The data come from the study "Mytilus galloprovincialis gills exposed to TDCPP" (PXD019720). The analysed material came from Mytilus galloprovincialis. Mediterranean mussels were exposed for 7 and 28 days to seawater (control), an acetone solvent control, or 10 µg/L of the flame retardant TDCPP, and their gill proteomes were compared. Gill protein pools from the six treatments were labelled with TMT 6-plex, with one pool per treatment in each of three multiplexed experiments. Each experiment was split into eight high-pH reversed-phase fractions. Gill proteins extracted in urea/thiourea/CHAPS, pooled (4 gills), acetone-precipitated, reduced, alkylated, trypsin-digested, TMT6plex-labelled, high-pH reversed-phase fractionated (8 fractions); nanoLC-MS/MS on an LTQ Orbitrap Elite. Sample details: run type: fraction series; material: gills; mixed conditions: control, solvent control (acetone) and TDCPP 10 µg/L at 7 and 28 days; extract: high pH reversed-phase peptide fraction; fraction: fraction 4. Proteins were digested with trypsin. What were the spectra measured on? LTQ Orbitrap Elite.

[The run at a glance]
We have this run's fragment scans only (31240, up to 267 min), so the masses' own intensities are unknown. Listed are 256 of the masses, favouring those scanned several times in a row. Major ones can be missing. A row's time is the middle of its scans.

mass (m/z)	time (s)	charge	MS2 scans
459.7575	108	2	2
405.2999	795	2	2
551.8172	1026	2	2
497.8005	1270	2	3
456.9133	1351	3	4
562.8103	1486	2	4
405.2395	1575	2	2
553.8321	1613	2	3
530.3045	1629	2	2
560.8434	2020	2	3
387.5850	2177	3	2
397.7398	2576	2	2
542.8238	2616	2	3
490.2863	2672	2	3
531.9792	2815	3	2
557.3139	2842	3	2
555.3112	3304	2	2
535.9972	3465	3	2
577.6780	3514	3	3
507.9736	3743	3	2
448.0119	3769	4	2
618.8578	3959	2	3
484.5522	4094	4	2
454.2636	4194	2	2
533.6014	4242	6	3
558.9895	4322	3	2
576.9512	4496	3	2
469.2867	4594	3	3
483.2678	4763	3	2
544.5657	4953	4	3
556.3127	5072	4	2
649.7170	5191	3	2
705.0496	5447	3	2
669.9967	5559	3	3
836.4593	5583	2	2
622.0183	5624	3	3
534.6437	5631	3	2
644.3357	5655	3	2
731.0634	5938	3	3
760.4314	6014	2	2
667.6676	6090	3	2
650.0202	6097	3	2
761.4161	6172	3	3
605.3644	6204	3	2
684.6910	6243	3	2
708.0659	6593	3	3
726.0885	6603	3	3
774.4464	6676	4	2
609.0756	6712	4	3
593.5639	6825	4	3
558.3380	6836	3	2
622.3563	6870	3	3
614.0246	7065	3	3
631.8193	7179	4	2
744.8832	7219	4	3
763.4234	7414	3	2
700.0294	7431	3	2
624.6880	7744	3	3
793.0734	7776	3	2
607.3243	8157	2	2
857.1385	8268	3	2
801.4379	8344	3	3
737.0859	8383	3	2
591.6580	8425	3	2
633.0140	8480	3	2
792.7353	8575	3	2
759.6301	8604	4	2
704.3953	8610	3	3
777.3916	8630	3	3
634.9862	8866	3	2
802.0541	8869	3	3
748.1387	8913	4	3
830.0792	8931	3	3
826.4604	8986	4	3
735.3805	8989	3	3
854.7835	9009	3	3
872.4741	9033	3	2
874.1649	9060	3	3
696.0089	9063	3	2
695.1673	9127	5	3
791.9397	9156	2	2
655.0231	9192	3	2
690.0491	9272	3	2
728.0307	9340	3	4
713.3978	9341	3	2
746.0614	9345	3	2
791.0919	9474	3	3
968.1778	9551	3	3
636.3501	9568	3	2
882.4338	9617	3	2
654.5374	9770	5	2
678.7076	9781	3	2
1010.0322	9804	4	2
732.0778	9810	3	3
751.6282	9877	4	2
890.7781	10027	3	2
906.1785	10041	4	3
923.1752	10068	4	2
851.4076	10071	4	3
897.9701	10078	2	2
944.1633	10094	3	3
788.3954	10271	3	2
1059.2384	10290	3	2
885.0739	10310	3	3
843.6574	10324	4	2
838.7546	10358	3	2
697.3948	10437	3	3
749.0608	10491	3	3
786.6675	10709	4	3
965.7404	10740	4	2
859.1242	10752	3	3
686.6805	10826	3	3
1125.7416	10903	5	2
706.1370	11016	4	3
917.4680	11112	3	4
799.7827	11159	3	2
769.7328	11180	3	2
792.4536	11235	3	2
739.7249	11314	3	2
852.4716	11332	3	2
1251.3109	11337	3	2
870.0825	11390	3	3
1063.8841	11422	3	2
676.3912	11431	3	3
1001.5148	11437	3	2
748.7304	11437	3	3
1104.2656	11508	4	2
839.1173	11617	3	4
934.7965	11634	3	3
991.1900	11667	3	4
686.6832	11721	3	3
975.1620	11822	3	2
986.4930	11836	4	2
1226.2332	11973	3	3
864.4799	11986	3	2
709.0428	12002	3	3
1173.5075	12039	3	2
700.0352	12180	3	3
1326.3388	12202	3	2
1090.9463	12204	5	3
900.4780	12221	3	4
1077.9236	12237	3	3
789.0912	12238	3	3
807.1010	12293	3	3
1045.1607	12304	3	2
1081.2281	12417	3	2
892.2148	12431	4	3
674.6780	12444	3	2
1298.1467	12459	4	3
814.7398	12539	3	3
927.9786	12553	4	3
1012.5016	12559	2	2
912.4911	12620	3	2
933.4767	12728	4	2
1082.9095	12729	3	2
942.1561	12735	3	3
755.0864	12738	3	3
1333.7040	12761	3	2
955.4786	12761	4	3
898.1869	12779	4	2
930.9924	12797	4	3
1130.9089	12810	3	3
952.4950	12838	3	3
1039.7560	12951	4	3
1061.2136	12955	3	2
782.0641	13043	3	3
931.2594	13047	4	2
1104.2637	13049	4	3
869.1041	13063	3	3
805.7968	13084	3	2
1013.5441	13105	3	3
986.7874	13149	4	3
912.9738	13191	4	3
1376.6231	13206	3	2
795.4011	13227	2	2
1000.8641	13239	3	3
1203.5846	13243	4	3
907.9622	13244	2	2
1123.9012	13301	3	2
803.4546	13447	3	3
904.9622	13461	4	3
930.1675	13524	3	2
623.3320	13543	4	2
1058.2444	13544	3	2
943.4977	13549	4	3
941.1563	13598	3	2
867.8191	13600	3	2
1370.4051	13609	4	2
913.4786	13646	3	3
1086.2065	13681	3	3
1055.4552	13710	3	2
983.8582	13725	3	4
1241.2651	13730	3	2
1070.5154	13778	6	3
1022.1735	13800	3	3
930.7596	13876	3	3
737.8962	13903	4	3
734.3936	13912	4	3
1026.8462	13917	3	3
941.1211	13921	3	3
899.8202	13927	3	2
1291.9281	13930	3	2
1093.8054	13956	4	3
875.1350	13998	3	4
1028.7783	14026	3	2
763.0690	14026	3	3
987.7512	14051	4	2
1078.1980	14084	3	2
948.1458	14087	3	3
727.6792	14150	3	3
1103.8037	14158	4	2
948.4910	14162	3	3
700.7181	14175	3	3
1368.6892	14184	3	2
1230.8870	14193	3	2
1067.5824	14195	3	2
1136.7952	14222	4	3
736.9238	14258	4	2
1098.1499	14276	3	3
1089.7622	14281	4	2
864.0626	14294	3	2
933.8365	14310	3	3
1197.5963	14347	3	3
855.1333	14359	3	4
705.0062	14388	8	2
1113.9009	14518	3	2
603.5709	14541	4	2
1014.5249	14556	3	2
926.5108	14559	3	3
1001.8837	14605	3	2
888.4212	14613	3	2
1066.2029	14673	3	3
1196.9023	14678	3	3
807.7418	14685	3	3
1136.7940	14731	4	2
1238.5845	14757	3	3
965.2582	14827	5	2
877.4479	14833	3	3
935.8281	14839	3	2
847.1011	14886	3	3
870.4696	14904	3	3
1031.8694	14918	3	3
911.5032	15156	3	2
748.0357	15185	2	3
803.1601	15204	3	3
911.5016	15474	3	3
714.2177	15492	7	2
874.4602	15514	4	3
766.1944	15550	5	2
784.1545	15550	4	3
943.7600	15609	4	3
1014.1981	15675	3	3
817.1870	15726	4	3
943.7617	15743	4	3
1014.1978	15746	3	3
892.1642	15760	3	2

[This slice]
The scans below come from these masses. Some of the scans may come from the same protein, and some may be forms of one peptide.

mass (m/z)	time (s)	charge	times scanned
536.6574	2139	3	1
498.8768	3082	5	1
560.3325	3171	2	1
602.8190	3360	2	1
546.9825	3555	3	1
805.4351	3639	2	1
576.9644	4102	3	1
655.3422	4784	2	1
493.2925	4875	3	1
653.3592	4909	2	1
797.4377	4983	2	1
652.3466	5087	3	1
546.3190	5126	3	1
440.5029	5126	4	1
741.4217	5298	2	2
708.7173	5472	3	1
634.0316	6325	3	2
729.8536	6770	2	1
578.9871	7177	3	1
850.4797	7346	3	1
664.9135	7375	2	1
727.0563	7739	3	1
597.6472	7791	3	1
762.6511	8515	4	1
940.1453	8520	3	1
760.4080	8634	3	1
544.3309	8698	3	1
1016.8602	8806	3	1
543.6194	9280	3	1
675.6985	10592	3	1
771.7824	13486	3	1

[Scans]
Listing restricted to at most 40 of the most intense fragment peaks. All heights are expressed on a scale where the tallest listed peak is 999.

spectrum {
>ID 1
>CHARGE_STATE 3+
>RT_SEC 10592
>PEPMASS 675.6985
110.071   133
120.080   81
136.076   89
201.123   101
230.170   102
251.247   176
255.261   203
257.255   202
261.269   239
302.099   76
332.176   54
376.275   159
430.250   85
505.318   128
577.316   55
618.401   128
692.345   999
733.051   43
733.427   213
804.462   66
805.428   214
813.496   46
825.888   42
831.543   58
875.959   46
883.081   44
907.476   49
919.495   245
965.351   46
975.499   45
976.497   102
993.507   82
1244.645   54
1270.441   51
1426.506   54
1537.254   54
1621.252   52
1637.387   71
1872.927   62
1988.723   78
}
Ion assignments: none made
Possible identities: none found

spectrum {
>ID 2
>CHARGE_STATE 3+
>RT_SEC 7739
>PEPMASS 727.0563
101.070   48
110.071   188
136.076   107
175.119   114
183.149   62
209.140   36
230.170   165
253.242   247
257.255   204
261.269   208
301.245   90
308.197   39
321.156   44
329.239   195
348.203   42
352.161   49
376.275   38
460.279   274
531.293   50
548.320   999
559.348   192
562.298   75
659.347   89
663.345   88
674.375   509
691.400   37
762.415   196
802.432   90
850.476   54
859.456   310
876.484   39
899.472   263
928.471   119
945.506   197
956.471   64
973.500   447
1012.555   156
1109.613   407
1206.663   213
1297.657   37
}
Ion assignments:
y1 175.119
y4 548.320
y5 663.345
y6 762.415
y7 899.472
y8 1012.555
y9 1109.613
y10 1206.663
b1 329.239
b2 460.279
b3 559.348
b4 674.375
b5 802.432
b6 859.456
b7 973.500
y2-NH3 321.156
y4-NH3 531.293
b7-NH3 956.471
a1 301.245
a7 945.506
int(PPL) 308.197
int(PLH) 348.203
int(HVD) 352.161
int(PLHVD) 562.298
int(PPLHVD) 659.347
imm. Q 101.070
imm. H 110.071
imm. Y 136.076
tag ion 230.170
Possible identities:
1. (tmt)-VMVDQGNPPLHVDPIYR, 0.99
Source protein: Uncharacterized protein (MGAL_10B055846, A0A8B6FNK9)

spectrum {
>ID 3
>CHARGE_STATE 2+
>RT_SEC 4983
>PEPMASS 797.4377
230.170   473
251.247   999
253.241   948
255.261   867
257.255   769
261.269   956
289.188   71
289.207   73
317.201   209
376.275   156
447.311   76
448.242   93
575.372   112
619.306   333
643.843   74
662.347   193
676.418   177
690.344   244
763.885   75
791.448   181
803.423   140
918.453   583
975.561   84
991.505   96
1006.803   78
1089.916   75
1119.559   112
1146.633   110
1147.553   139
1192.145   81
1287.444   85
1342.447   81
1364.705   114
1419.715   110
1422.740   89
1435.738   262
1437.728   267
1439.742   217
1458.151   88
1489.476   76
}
Ion assignments:
y1 376.275
y2 447.311
y3 575.372
y4 676.418
y5 791.448
y7 975.561
y9 1146.633
b1 317.201
b2 448.242
b4 619.306
b5 690.344
b6 803.423
b7 918.453
b9 1147.553
a1 289.207
a5 662.347
a9 1119.559
tag ion 230.170
Possible identities:
1. (tmt)-SMGNAIDTQAK(tmt), 0.99
Source protein: Malate dehydrogenase (MGAL_10B049307, Q3S892)

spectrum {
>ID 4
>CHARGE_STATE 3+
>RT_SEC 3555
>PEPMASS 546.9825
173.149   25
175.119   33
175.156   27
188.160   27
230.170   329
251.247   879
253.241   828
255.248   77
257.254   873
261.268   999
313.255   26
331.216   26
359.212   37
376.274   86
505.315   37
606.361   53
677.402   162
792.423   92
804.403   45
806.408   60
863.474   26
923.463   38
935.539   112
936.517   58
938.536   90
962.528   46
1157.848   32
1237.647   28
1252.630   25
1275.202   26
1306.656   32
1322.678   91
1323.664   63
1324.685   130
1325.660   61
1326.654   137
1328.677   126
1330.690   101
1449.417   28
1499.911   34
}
Ion assignments:
y1 376.274
y2 505.315
y3 606.361
y4 677.402
y5 792.423
y6 923.463
b1 359.212
b4 962.528
a1 331.216
tag ion 230.170
Possible identities:
1. (tmt)-EK(tmt)MDATEK(tmt), 0.90
Source protein: Malate dehydrogenase (MGAL_10B049307, Q3S892)

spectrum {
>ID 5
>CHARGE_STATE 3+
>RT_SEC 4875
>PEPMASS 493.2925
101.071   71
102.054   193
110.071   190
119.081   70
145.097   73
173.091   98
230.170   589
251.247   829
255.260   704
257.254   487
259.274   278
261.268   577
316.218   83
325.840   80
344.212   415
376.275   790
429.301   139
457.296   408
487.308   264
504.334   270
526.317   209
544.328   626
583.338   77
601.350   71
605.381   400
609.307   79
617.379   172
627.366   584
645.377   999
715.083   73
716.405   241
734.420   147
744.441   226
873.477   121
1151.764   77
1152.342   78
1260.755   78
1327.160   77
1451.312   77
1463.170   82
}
Ion assignments:
y1 376.275
y2 504.334
y3 605.381
y4 734.420
b1 344.212
b2 457.296
b3 544.328
b4 645.377
b5 744.441
b6 873.477
y2-NH3 487.308
y4-H2O 716.405
b3-H2O 526.317
b4-H2O 627.366
a1 316.218
a2 429.301
a4 617.379
imm. Q 101.071
imm. E 102.054
tag ion 230.170
Possible identities:
1. (tmt)-NLSTVETQK(tmt), 0.99
Source protein: Rootletin (MGAL_10B000947, A0A8B6DRF6)

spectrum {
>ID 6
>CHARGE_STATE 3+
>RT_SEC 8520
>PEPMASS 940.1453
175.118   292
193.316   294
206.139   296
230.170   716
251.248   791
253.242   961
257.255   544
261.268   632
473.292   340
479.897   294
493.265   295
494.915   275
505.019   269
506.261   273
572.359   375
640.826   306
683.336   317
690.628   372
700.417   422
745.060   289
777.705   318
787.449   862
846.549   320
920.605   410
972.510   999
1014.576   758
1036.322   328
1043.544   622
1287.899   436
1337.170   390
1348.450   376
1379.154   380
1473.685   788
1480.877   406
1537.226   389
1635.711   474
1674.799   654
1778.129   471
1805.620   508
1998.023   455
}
Ion assignments:
y1 175.118
y8 972.510
y9 1043.544
y13 1473.685
b2 473.292
b3 572.359
b4 700.417
b5 787.449
b7 1014.576
tag ion 230.170
Possible identities:
1. DK(tmt)VQSLNMSLSDNNAALNELQER, 0.90
Source protein: Rootletin (MGAL_10B000947, A0A8B6DRF6)

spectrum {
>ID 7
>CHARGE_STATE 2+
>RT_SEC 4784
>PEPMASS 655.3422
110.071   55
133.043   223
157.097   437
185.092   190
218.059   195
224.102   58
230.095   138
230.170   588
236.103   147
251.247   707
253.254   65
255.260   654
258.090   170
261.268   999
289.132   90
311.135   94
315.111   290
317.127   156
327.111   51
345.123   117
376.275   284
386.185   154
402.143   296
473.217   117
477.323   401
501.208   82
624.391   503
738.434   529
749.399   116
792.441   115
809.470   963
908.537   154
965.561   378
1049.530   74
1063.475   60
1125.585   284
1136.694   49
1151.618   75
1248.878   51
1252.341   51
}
Ion assignments:
y1 376.275
y2 477.323
y3 624.391
y4 738.434
y5 809.470
y6 908.537
y7 965.561
y8 1125.585
b2 185.092
b3 345.123
b4 402.143
b5 501.208
y5-NH3 792.441
b3-H2O 327.111
a2 157.097
a3 317.127
a5 473.217
int(C(cam)G) 218.059
int(PC(cam)-CO) 230.095
int(PC(cam)) 258.090
int(PC(cam)G) 315.111
imm. C(cam) 133.043
tag ion 230.170
Possible identities:
1. SPC(cam)GVANFTK(tmt), 0.99
Source protein: Small ribosomal subunit protein eS19 (MGAL_10B044516, A0A8B6HL62)

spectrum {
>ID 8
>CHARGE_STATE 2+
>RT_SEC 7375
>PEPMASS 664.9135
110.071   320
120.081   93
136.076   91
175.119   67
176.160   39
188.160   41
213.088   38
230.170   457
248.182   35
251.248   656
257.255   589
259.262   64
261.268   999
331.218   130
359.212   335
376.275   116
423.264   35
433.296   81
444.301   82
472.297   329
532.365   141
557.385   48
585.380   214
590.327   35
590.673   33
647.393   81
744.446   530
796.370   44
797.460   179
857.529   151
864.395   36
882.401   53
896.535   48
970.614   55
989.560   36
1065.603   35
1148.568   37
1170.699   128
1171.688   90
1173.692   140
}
Ion assignments:
y1 376.275
y2 433.296
y3 532.365
y4 647.393
y5 744.446
y6 857.529
y7 970.614
b1 359.212
b2 472.297
b3 585.380
b5 797.460
b6 896.535
a1 331.218
a2 444.301
a3 557.385
tag ion 230.170
Possible identities:
1. (tmt)-EILPDVGK(tmt), 0.99
Source protein: Poly(A)-specific ribonuclease PARN (MGAL_10B000266, A0A8B6DY83)

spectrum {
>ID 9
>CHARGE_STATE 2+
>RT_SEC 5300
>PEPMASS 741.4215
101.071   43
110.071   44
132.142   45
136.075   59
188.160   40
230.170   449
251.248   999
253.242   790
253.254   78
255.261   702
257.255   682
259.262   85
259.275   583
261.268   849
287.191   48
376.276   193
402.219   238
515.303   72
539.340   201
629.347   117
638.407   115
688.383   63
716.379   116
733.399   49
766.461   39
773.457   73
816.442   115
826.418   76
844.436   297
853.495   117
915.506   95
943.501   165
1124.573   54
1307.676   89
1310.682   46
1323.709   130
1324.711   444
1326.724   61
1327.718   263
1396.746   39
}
Ion assignments:
y1 376.276
y2 539.340
y3 638.407
y4 766.461
y5 853.495
b1 287.191
b2 402.219
b3 515.303
b4 629.347
b5 716.379
b6 844.436
b7 943.501
b6-H2O 826.418
a5 688.383
a6 816.442
a7 915.506
imm. Q 101.071
imm. Y 136.075
tag ion 230.170
Possible identities:
1. (tmt)-GDLNSQVYK(tmt), 0.99
Source protein: Translin-associated factor X-interacting protein 1 N-terminal domain-containing protein (MGAL_10B065415, A0A8B6CKC8)

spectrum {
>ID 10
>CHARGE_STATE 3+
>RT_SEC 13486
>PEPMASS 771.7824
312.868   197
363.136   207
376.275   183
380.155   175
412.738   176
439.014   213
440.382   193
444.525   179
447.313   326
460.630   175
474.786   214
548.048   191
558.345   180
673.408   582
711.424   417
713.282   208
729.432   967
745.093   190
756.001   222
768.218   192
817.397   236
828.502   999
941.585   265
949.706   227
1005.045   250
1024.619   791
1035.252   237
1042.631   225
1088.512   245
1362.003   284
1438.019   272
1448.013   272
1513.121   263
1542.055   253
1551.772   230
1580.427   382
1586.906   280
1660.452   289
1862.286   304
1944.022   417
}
Ion assignments:
y1 376.275
y2 447.313
y4 673.408
b5 729.432
b6 828.502
b7 941.585
b8 1042.631
y3-H2O 558.345
b5-H2O 711.424
b8-H2O 1024.619
Possible identities:
1. (tmt)-AIVESVITIIEENPEAK(tmt), 0.90
Source protein: Coatomer subunit gamma (MGAL_10B001934, A0A8B6BSR2)

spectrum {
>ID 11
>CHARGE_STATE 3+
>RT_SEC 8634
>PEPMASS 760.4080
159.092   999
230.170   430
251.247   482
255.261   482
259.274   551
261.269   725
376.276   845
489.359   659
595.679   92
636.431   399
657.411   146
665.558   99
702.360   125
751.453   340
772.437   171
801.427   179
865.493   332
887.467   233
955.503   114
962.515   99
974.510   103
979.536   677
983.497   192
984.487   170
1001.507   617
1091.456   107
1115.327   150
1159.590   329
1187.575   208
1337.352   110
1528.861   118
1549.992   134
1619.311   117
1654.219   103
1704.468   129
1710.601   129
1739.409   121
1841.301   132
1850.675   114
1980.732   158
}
Ion assignments:
y1 376.276
y2 489.359
y3 636.431
y4 751.453
y5 865.493
y6 979.536
b4 657.411
b5 772.437
b6 887.467
b7 1001.507
b8 1187.575
y6-NH3 962.515
b7-H2O 983.497
b7-NH3 984.487
a8 1159.590
int(K(tmt)DDN) 702.360
imm. W 159.092
tag ion 230.170
Possible identities:
1. EAVK(tmt)DDNWLNNDFIK(tmt), 0.99
Source protein: Malate dehydrogenase (MGAL_10B049307, Q3S892)

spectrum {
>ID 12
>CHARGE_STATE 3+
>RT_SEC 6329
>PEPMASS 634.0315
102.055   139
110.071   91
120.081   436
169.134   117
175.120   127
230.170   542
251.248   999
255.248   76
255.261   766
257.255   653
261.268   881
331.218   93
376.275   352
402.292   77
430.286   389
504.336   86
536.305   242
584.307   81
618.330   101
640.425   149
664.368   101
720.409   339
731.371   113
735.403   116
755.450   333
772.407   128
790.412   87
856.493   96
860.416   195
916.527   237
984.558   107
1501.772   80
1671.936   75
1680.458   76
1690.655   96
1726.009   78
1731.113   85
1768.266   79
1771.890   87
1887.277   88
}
Ion assignments:
y1 376.275
y2 504.336
y4 720.409
y6 916.527
b1 331.218
b2 430.286
b4 640.425
b5 755.450
b6 856.493
b7 984.558
a2 402.292
imm. E 102.055
tag ion 230.170
Possible identities:
1. (tmt)-TVPLDTQPVSEQK(tmt), 0.99
Source protein: Coatomer subunit gamma (MGAL_10B001934, A0A8B6BSR2)

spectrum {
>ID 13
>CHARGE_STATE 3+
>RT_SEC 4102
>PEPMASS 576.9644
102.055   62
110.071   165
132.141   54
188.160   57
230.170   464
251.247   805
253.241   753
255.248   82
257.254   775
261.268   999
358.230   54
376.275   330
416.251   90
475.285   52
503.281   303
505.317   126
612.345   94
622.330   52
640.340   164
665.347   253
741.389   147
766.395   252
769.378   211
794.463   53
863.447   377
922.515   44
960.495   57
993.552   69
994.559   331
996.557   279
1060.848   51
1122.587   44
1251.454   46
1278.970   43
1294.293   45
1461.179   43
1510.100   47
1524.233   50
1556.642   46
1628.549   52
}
Ion assignments:
y1 376.275
y2 505.317
y3 665.347
y4 766.395
y5 863.447
y6 960.495
b1 416.251
b2 503.281
b3 640.340
b4 769.378
b3-H2O 622.330
a2 475.285
a3 612.345
a4 741.389
imm. E 102.055
imm. H 110.071
tag ion 230.170
Possible identities:
1. (tmt)-WSHEPPTC(cam)EK(tmt), 0.99
Source protein: Uncharacterized protein (MGAL_10B005571, A0A8B6DK78)

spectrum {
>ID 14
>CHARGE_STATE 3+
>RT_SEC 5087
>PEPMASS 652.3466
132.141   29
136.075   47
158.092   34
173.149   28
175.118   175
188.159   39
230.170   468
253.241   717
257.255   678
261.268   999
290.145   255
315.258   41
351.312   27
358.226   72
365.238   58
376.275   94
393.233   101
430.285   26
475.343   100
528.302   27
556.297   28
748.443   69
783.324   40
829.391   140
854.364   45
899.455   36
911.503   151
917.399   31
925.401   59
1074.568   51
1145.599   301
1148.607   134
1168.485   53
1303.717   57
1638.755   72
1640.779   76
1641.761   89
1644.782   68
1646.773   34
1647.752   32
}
Ion assignments:
y1 175.118
y2 290.145
y7 783.324
y8 854.364
y9 925.401
y11 1168.485
b2 430.285
y1-NH3 158.092
a1 315.258
tag ion 230.170
Possible identities:
1. (tmt)-LSK(tmt)NEAASSFGDDR, 0.90
Source protein: Propionyl-CoA carboxylase alpha chain, mitochondrial (MGAL_10B025747, A0A8B6EHM7)

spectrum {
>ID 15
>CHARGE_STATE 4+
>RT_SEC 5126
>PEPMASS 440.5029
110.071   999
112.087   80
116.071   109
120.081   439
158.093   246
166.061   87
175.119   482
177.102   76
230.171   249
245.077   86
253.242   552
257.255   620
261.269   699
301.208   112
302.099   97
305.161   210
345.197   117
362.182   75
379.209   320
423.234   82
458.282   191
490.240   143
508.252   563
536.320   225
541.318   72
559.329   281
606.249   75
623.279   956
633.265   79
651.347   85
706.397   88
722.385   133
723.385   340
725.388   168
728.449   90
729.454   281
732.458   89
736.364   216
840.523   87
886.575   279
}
Ion assignments:
y1 175.119
y3 379.209
y4 508.252
y5 623.279
y6 736.364
b1 301.208
b4 886.575
y1-NH3 158.093
y2-NH3 305.161
y3-NH3 362.182
y4-H2O 490.240
y5-NH3 606.249
int(DE) 245.077
int(DEG) 302.099
imm. H 110.071
imm. R-NH3 112.087
imm. F 120.081
tag ion 230.171
Possible identities:
1. (tmt)-AIK(tmt)DHIDEGFR, 0.99
Source protein: Insulin receptor-like (AM593_09699, A0A3L5TT92)

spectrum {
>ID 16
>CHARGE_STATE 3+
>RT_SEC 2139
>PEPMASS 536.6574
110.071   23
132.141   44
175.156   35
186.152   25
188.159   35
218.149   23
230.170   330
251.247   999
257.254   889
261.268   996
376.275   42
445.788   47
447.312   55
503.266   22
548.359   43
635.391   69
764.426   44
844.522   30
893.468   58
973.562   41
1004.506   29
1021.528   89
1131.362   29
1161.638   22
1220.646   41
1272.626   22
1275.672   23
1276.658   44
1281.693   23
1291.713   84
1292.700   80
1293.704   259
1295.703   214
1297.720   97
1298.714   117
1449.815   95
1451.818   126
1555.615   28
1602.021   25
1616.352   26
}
Ion assignments:
y1 376.275
y2 447.312
y3 548.359
y4 635.391
y5 764.426
y6 893.468
y7 1021.528
b3 844.522
b4 973.562
b6 1161.638
y7-NH3 1004.506
tag ion 230.170
Possible identities:
1. (tmt)-K(tmt)QEESTAK(tmt), 0.90
Source protein: ATPase family AAA domain-containing protein 3A/B (MGAL_10B032973, A0A8B6EWB3)

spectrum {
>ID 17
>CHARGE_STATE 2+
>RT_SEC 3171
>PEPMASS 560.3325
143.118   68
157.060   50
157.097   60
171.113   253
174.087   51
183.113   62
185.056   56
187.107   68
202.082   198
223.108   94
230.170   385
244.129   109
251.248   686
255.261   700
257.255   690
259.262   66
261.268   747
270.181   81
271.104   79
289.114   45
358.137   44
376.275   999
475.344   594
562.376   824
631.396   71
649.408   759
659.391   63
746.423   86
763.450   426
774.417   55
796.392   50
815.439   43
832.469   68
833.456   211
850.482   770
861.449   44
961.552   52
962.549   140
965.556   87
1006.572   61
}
Ion assignments:
y1 376.275
y2 475.344
y3 562.376
y4 649.408
y5 763.450
y6 850.482
y8 1006.572
b2 171.113
b3 270.181
y4-H2O 631.396
y5-NH3 746.423
y6-H2O 832.469
y6-NH3 833.456
a2 143.118
int(GV) 157.097
int(SN-CO) 174.087
int(VS) 187.107
int(SN) 202.082
int(GVS) 244.129
int(SNS-H2O) 271.104
int(SNS) 289.114
tag ion 230.170
Possible identities:
1. LGVSNSSVK(tmt), 0.99
Source protein: Malate dehydrogenase (MGAL_10B049307, Q3S892)

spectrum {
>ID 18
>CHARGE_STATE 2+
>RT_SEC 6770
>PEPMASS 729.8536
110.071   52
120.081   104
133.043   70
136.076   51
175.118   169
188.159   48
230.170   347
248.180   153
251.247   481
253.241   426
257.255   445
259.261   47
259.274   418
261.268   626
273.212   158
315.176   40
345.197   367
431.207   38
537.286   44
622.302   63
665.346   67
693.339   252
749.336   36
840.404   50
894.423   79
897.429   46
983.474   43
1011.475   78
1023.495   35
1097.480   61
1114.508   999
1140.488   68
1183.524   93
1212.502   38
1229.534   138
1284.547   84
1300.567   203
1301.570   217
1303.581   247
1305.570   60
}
Ion assignments:
y1 175.118
y8 894.423
y10 1114.508
b1 345.197
b4 622.302
b5 693.339
b6 840.404
b7 897.429
b8 1011.475
y3-NH3 431.207
y6-NH3 749.336
y10-NH3 1097.480
a3 537.286
a5 665.346
a8 983.474
imm. F 120.081
imm. C(cam) 133.043
imm. Y 136.076
tag ion 230.170
Possible identities:
1. (tmt)-N(deam)GYGAFGNC(cam)LR, 0.99
Source protein: Uncharacterized protein (MGAL_10B005571, A0A8B6DK78)

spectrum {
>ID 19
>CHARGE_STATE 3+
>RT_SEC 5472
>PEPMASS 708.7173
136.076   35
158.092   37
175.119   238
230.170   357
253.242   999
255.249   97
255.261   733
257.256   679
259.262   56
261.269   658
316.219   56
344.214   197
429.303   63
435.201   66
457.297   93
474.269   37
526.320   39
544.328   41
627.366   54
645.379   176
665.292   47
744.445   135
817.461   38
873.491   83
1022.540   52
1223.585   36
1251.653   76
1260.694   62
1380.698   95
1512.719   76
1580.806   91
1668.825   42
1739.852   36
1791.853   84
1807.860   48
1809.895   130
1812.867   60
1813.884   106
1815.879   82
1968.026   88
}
Relative to scan 5, this peptide measures about 646.27 Da heavier. Shared peaks include that scan's b1, b2, b3, b4, b5 and b6. Moved by the same mass: scan 5's y1 to 1022.540 (y6 here), y3 to 1251.653 (y8 here), y4 to 1380.698 (y9 here).
Ion assignments:
y1 175.119
y3 435.201
y5 665.292
y6 1022.540
y8 1251.653
y9 1380.698
y11 1580.806
b1 344.214
b2 457.297
b3 544.328
b4 645.379
b5 744.445
b6 873.491
y1-NH3 158.092
b3-H2O 526.320
b4-H2O 627.366
a1 316.219
a2 429.303
tag ion 230.170
Possible identities:
1. (tmt)-NLSTVETQK(tmt)TEMER, 0.99
Source protein: Rootletin (MGAL_10B000947, A0A8B6DRF6)

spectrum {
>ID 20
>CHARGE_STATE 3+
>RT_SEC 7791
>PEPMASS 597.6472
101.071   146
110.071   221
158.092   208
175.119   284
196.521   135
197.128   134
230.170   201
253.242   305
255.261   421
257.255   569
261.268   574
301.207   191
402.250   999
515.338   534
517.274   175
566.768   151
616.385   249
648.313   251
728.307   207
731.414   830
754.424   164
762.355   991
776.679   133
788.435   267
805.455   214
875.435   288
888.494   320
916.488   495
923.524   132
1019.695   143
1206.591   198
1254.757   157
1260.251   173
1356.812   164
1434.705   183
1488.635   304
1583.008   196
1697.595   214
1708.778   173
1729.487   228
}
Ion assignments:
y1 175.119
y5 517.274
y6 648.313
y7 762.355
y8 875.435
b1 301.207
b2 402.250
b3 515.338
b4 616.385
b5 731.414
b6 788.435
b7 916.488
y1-NH3 158.092
a7 888.494
imm. Q 101.071
tag ion 230.170
Possible identities:
1. (tmt)-ATLTDGQINMDIGGR, 0.99
Source protein: Propionyl-CoA carboxylase alpha chain, mitochondrial (MGAL_10B025747, A0A8B6EHM7)

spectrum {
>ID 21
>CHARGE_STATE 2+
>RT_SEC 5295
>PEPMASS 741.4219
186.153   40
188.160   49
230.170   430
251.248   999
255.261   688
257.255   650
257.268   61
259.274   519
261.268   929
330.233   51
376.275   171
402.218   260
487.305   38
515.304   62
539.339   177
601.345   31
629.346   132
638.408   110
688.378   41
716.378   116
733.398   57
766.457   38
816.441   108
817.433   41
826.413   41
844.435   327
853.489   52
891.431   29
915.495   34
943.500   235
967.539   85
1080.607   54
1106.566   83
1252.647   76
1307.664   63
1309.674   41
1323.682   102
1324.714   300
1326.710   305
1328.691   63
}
Same precursor as scan 9 and at about the same time. The peaks in common include scan 9's b5, b6, b7, y1, y2, y3, y4 and y5.
Ion assignments:
y1 376.275
y2 539.339
y3 638.408
y4 766.457
y5 853.489
y6 967.539
y7 1080.607
b2 402.218
b3 515.304
b4 629.346
b5 716.378
b6 844.435
b7 943.500
b8 1106.566
b6-H2O 826.413
a3 487.305
a5 688.378
a6 816.441
tag ion 230.170
Possible identities:
1. (tmt)-GDLNSQVYK(tmt), 0.99
Source protein: Translin-associated factor X-interacting protein 1 N-terminal domain-containing protein (MGAL_10B065415, A0A8B6CKC8)

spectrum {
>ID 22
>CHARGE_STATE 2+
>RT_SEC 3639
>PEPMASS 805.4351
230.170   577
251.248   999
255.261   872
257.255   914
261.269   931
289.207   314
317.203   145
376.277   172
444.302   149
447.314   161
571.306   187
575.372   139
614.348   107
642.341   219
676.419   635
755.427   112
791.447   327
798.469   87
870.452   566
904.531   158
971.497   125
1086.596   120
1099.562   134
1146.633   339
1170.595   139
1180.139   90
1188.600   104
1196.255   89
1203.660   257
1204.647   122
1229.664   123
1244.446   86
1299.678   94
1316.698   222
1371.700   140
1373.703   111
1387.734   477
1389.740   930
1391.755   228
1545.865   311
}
Relative to scan 3, the neutral mass is about 15.99 Da heavier. Recurring here: that scan's b1, y1, y2, y3, y4, y5 and y9.
Ion assignments:
y1 376.277
y2 447.314
y3 575.372
y4 676.419
y5 791.447
y6 904.531
y9 1146.633
b1 317.203
y10-CH4SO 1229.664
b4-CH4SO 571.306
b5-CH4SO 642.341
b6-CH4SO 755.427
b7-CH4SO 870.452
b8-CH4SO 971.497
b9-CH4SO 1099.562
b10-CH4SO 1170.595
a1 289.207
tag ion 230.170
Possible identities:
1. (tmt)-SM(ox)GNAIDTQAK(tmt), 0.99
Source protein: Malate dehydrogenase (MGAL_10B049307, Q3S892)

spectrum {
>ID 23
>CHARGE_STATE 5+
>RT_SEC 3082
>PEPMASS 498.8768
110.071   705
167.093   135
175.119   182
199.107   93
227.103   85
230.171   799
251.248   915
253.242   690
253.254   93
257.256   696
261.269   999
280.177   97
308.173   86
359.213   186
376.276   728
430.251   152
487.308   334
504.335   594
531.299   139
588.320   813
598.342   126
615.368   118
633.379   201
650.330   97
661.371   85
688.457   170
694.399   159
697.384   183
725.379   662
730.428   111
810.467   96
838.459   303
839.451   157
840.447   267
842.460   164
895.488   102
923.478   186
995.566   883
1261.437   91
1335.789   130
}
Ion assignments:
y1 376.276
y2 504.335
y3 633.379
y4 730.428
b1 359.213
b2 430.251
b3 531.299
b4 588.320
b5 725.379
b6 838.459
y2-NH3 487.308
y3-H2O 615.368
a5 697.384
a6 810.467
int(EP-CO) 199.107
int(EP) 227.103
int(GHL) 308.173
int(PHDK(tmt)SE) 923.478
imm. H 110.071
tag ion 230.171
Possible identities:
1. (tmt)-EATGHLPHDK(tmt)SEPEQK(tmt), 0.99
Source protein: Endoplasmic reticulum resident protein 44 (MGAL_10B003642, A0A8B6H228)

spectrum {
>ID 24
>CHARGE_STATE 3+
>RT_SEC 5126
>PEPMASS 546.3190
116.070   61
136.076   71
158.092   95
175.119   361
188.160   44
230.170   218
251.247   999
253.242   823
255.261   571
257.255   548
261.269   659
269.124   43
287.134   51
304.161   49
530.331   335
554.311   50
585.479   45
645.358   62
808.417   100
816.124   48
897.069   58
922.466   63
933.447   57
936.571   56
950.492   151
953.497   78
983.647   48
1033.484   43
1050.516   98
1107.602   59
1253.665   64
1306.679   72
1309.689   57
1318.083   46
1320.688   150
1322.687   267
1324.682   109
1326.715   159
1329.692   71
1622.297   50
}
Ion assignments:
y1 175.119
y2 304.161
y4 530.331
y5 645.358
y6 808.417
y7 922.466
y8 1050.516
b5 1107.602
b5 2+ 554.311
y1-NH3 158.092
y2-NH3 287.134
y8-NH3 1033.484
imm. Y 136.076
tag ion 230.170
Possible identities:
1. (tmt)-K(tmt)QNYDLLER, 0.99
Source protein: Rootletin (MGAL_10B000947, A0A8B6DRF6)

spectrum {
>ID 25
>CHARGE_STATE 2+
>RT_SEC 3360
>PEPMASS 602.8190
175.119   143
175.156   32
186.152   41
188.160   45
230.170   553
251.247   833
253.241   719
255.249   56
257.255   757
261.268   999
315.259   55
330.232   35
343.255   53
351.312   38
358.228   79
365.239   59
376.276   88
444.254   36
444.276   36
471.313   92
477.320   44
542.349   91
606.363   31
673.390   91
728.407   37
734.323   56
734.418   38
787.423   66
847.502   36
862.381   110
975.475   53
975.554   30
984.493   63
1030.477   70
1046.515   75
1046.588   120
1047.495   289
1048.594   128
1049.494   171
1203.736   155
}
Ion assignments:
y1 175.119
y6 734.323
y7 862.381
b1 343.255
b2 471.313
b3 542.349
b4 673.390
a1 315.259
tag ion 230.170
Possible identities:
1. (tmt)-IQAMNNER, 0.90
Source protein: Translin-associated factor X-interacting protein 1 N-terminal domain-containing protein (MGAL_10B065415, A0A8B6CKC8)

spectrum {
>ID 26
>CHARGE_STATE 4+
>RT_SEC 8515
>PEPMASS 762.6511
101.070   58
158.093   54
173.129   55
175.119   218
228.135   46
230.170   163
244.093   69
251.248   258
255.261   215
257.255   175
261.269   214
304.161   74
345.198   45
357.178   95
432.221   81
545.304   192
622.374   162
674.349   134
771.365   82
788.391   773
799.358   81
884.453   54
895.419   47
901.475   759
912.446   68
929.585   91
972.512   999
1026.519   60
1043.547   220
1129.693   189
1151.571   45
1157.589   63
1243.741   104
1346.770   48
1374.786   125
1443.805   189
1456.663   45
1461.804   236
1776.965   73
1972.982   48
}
Relative to scan 6, this peptide measures about 229.16 Da heavier. Shared peaks include scan 6's y1, y8 and y9. Shifted by that mass: that scan's b4 to 929.585, b7 to 1243.741.
Ion assignments:
y1 175.119
y2 304.161
y3 432.221
y4 545.304
y5 674.349
y6 788.391
y7 901.475
y8 972.512
y9 1043.547
y10 1157.589
b1 345.198
b4 929.585
b6 1129.693
b7 1243.741
b7 2+ 622.374
b8 1374.786
b9 1461.804
b12 1776.965
y1-NH3 158.093
y6-NH3 771.365
y7-NH3 884.453
y9-NH3 1026.519
y13-NH3 1456.663
b9-H2O 1443.805
int(VQ) 228.135
int(NE) 244.093
int(LNE) 357.178
imm. Q 101.070
tag ion 230.170
Possible identities:
1. (tmt)-DK(tmt)VQSLNMSLSDNNAALNELQER, 0.99
Source protein: Rootletin (MGAL_10B000947, A0A8B6DRF6)

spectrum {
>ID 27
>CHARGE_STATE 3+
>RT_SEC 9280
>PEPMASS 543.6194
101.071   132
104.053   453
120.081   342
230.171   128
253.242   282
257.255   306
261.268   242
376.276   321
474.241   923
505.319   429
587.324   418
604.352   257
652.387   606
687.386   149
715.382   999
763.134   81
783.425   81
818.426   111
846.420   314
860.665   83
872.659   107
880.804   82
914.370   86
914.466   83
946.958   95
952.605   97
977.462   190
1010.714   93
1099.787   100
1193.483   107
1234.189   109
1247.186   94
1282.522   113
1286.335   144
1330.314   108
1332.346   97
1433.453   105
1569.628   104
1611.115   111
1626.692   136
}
Ion assignments:
y1 376.276
y2 505.319
y3 652.387
y4 783.425
y5 914.466
b2 474.241
b3 587.324
b4 715.382
b5 846.420
b6 977.462
a4 687.386
a5 818.426
imm. Q 101.071
imm. M 104.053
imm. F 120.081
tag ion 230.171
Possible identities:
1. (tmt)-EDIQMMFEK(tmt), 0.99
Source protein: RNA-binding protein 4 (MGAL_10B084481, A0A8B6FIE8)

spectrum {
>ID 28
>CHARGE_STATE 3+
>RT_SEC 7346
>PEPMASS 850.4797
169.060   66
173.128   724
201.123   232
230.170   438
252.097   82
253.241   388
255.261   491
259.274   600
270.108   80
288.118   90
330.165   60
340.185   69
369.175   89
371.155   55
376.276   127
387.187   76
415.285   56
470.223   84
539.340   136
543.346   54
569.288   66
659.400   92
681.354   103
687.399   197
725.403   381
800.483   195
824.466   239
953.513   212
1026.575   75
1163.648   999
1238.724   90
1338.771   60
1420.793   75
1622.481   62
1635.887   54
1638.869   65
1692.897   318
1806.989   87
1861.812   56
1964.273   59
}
Ion assignments: none made
Possible identities: not identified

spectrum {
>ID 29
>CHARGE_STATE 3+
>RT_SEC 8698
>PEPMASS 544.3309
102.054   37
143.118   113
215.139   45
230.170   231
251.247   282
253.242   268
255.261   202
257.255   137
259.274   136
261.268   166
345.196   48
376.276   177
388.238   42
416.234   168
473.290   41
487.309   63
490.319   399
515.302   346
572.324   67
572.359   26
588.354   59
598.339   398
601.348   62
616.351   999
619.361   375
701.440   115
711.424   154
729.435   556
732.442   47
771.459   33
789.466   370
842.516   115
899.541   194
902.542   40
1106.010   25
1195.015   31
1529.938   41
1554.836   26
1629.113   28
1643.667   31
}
Ion assignments:
y1 376.276
y2 490.319
y3 619.361
y4 732.442
y5 789.466
y6 902.542
b1 345.196
b2 416.234
b3 515.302
b4 616.351
b5 729.435
b6 842.516
b7 899.541
y2-NH3 473.290
y3-H2O 601.348
y5-H2O 771.459
b4-H2O 598.339
b5-H2O 711.424
a2 388.238
a3 487.309
a4 588.354
a5 701.440
int(TI) 215.139
imm. E 102.054
tag ion 230.170
Possible identities:
1. (tmt)-DAVTIIGLENK(tmt), 0.99
Source protein: Sushi domain-containing protein (MGAL_10B008745, A0A8B6FV33)

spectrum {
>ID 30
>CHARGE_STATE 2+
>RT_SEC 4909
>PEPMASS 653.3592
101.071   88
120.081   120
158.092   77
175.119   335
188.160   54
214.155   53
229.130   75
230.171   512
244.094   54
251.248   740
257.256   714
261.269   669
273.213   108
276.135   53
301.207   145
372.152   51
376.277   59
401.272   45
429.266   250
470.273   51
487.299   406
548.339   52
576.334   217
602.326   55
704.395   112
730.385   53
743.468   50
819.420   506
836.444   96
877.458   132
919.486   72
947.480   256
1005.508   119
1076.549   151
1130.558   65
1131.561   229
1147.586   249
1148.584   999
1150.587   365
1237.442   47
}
Ion assignments:
y1 175.119
y4 487.299
y5 602.326
y6 730.385
y7 877.458
y8 1005.508
b1 301.207
b2 429.266
b3 576.334
b4 704.395
b5 819.420
b6 947.480
y1-NH3 158.092
y2-NH3 229.130
y4-NH3 470.273
a1 273.213
a2 401.272
a3 548.339
a6 919.486
int(QDQ) 372.152
imm. Q 101.071
imm. F 120.081
tag ion 230.171
Possible identities:
1. (tmt)-AQFQDQLAR, 0.99
Source protein: ATPase family AAA domain-containing protein 3A/B (MGAL_10B032973, A0A8B6EWB3)

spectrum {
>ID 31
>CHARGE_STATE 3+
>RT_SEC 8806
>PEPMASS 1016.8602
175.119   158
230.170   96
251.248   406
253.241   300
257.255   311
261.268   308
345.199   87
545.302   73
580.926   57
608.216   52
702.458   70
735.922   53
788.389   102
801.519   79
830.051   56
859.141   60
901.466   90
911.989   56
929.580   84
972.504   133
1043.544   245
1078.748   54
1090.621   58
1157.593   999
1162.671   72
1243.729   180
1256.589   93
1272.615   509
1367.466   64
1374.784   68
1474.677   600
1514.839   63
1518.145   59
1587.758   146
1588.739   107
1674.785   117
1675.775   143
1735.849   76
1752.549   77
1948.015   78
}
Against scan 26, the neutral mass is about 0.98 Da heavier. The peaks in common include that scan's b8, y1, y4, y6, y7, y8, y9 and y10.
Ion assignments:
y1 175.119
y4 545.302
y6 788.389
y7 901.466
y8 972.504
y9 1043.544
y10 1157.593
y11 1272.615
y13 1474.677
y14 1587.758
y15 1674.785
b1 345.199
b2 702.458
b3 801.519
b4 929.580
b7 1243.729
b8 1374.784
tag ion 230.170
y15 iso1 1675.775
Possible identities:
1. (tmt)-DK(tmt)VQSLNMSLSDN(deam)NAALNELQER, 0.95
Source protein: Rootletin (MGAL_10B000947, A0A8B6DRF6)

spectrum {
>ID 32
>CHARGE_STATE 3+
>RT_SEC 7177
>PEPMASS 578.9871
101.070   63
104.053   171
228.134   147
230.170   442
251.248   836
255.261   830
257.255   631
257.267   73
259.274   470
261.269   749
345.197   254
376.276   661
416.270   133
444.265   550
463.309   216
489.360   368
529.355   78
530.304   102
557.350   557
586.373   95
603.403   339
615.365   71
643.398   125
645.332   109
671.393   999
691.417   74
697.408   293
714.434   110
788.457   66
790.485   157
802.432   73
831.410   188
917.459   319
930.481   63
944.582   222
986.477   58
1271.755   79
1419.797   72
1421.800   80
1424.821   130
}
Ion assignments:
y1 376.276
y2 489.360
y3 603.403
b1 345.197
b2 444.265
b3 557.350
b4 671.393
b5 802.432
b6 917.459
y3-NH3 586.373
y4-NH3 714.434
b7-H2O 986.477
a2 416.270
a3 529.355
a4 643.398
int(IN) 228.134
imm. Q 101.070
imm. M 104.053
tag ion 230.170
Possible identities:
1. (tmt)-DVINMDSQNLK(tmt), 0.99
Source protein: Endoplasmic reticulum resident protein 44 (MGAL_10B003642, A0A8B6H228)

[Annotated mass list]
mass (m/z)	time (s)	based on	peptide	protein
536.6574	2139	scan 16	(tmt)-K(tmt)QEESTAK(tmt)	ATPase family AAA domain-containing protein 3A/B (A0A8B6EWB3)
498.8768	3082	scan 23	(tmt)-EATGHLPHDK(tmt)SEPEQK(tmt)	Endoplasmic reticulum resident protein 44 (A0A8B6H228)
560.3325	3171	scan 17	LGVSNSSVK(tmt)	Malate dehydrogenase (Q3S892)
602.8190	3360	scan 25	(tmt)-IQAMNNER	Translin-associated factor X-interacting protein 1 N-terminal domain-containing protein (A0A8B6CKC8)
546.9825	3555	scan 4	(tmt)-EK(tmt)MDATEK(tmt)	Malate dehydrogenase (Q3S892)
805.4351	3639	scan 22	(tmt)-SM(ox)GNAIDTQAK(tmt)	Malate dehydrogenase (Q3S892)
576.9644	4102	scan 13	(tmt)-WSHEPPTC(cam)EK(tmt)	Uncharacterized protein (A0A8B6DK78)
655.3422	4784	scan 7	SPC(cam)GVANFTK(tmt)	Small ribosomal subunit protein eS19 (A0A8B6HL62)
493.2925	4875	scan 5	(tmt)-NLSTVETQK(tmt)	Rootletin (A0A8B6DRF6)
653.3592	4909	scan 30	(tmt)-AQFQDQLAR	ATPase family AAA domain-containing protein 3A/B (A0A8B6EWB3)
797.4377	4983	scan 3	(tmt)-SMGNAIDTQAK(tmt)	Malate dehydrogenase (Q3S892)
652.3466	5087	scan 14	(tmt)-LSK(tmt)NEAASSFGDDR	Propionyl-CoA carboxylase alpha chain, mitochondrial (A0A8B6EHM7)
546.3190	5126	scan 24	(tmt)-K(tmt)QNYDLLER	Rootletin (A0A8B6DRF6)
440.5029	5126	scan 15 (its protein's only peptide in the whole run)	(tmt)-AIK(tmt)DHIDEGFR	Insulin receptor-like (A0A3L5TT92) (rests on one peptide)
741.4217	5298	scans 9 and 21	(tmt)-GDLNSQVYK(tmt)	Translin-associated factor X-interacting protein 1 N-terminal domain-containing protein (A0A8B6CKC8)
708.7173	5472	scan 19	(tmt)-NLSTVETQK(tmt)TEMER	Rootletin (A0A8B6DRF6)
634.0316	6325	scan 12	(tmt)-TVPLDTQPVSEQK(tmt)	Coatomer subunit gamma (A0A8B6BSR2)
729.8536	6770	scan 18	(tmt)-N(deam)GYGAFGNC(cam)LR	Uncharacterized protein (A0A8B6DK78)
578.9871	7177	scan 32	(tmt)-DVINMDSQNLK(tmt)	Endoplasmic reticulum resident protein 44 (A0A8B6H228)
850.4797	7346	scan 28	unassigned	-
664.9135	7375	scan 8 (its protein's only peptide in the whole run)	(tmt)-EILPDVGK(tmt)	Poly(A)-specific ribonuclease PARN (A0A8B6DY83) (rests on one peptide)
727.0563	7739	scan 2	(tmt)-VMVDQGNPPLHVDPIYR	Uncharacterized protein (A0A8B6FNK9)
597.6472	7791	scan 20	(tmt)-ATLTDGQINMDIGGR	Propionyl-CoA carboxylase alpha chain, mitochondrial (A0A8B6EHM7)
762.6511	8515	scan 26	(tmt)-DK(tmt)VQSLNMSLSDNNAALNELQER	Rootletin (A0A8B6DRF6)
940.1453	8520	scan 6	DK(tmt)VQSLNMSLSDNNAALNELQER	Rootletin (A0A8B6DRF6)
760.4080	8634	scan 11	EAVK(tmt)DDNWLNNDFIK(tmt)	Malate dehydrogenase (Q3S892)
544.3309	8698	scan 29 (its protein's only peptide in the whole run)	(tmt)-DAVTIIGLENK(tmt)	Sushi domain-containing protein (A0A8B6FV33) (rests on one peptide)
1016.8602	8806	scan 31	(tmt)-DK(tmt)VQSLNMSLSDN(deam)NAALNELQER	Rootletin (A0A8B6DRF6)
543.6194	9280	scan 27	(tmt)-EDIQMMFEK(tmt)	RNA-binding protein 4 (A0A8B6FIE8)
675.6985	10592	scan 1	unassigned	-
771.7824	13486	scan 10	(tmt)-AIVESVITIIEENPEAK(tmt)	Coatomer subunit gamma (A0A8B6BSR2)

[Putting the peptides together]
- Scans 3, 4, 11, 17 and 22: 4 peptides of Malate dehydrogenase (MGAL_10B049307, Q3S892). These scans cover residues 111-121, 171-179, 211-225 and 311-318 of its 333 residues.
- Scans 5, 6, 19, 24, 26 and 31: 4 peptides of Rootletin (MGAL_10B000947, A0A8B6DRF6). These scans cover residues 55-77, 111-119 and 182-195 of its 210 residues.
- Scans 9, 21 and 25: 2 peptides of Translin-associated factor X-interacting protein 1 N-terminal domain-containing protein (MGAL_10B065415, A0A8B6CKC8). These scans cover residues 216-232 of its 386 residues.
- Scans 10 and 12: 2 peptides of Coatomer subunit gamma (MGAL_10B001934, A0A8B6BSR2). These scans cover residues 416-432 and 578-590 of its 874 residues.
- Scans 13 and 18: 2 peptides of Uncharacterized protein (MGAL_10B005571, A0A8B6DK78). These scans cover residues 69-79 and 655-664 of its 724 residues.
- Scans 14 and 20: 2 peptides of Propionyl-CoA carboxylase alpha chain, mitochondrial (MGAL_10B025747, A0A8B6EHM7). These scans cover residues 455-468 and 754-768 of its 908 residues.
- Scans 16 and 30: 2 peptides of ATPase family AAA domain-containing protein 3A/B (MGAL_10B032973, A0A8B6EWB3). These scans cover residues 125-133 and 153-160 of its 497 residues.
- Scans 23 and 32: 2 peptides of Endoplasmic reticulum resident protein 44 (MGAL_10B003642, A0A8B6H228). These scans cover residues 29-39 and 382-397 of its 426 residues.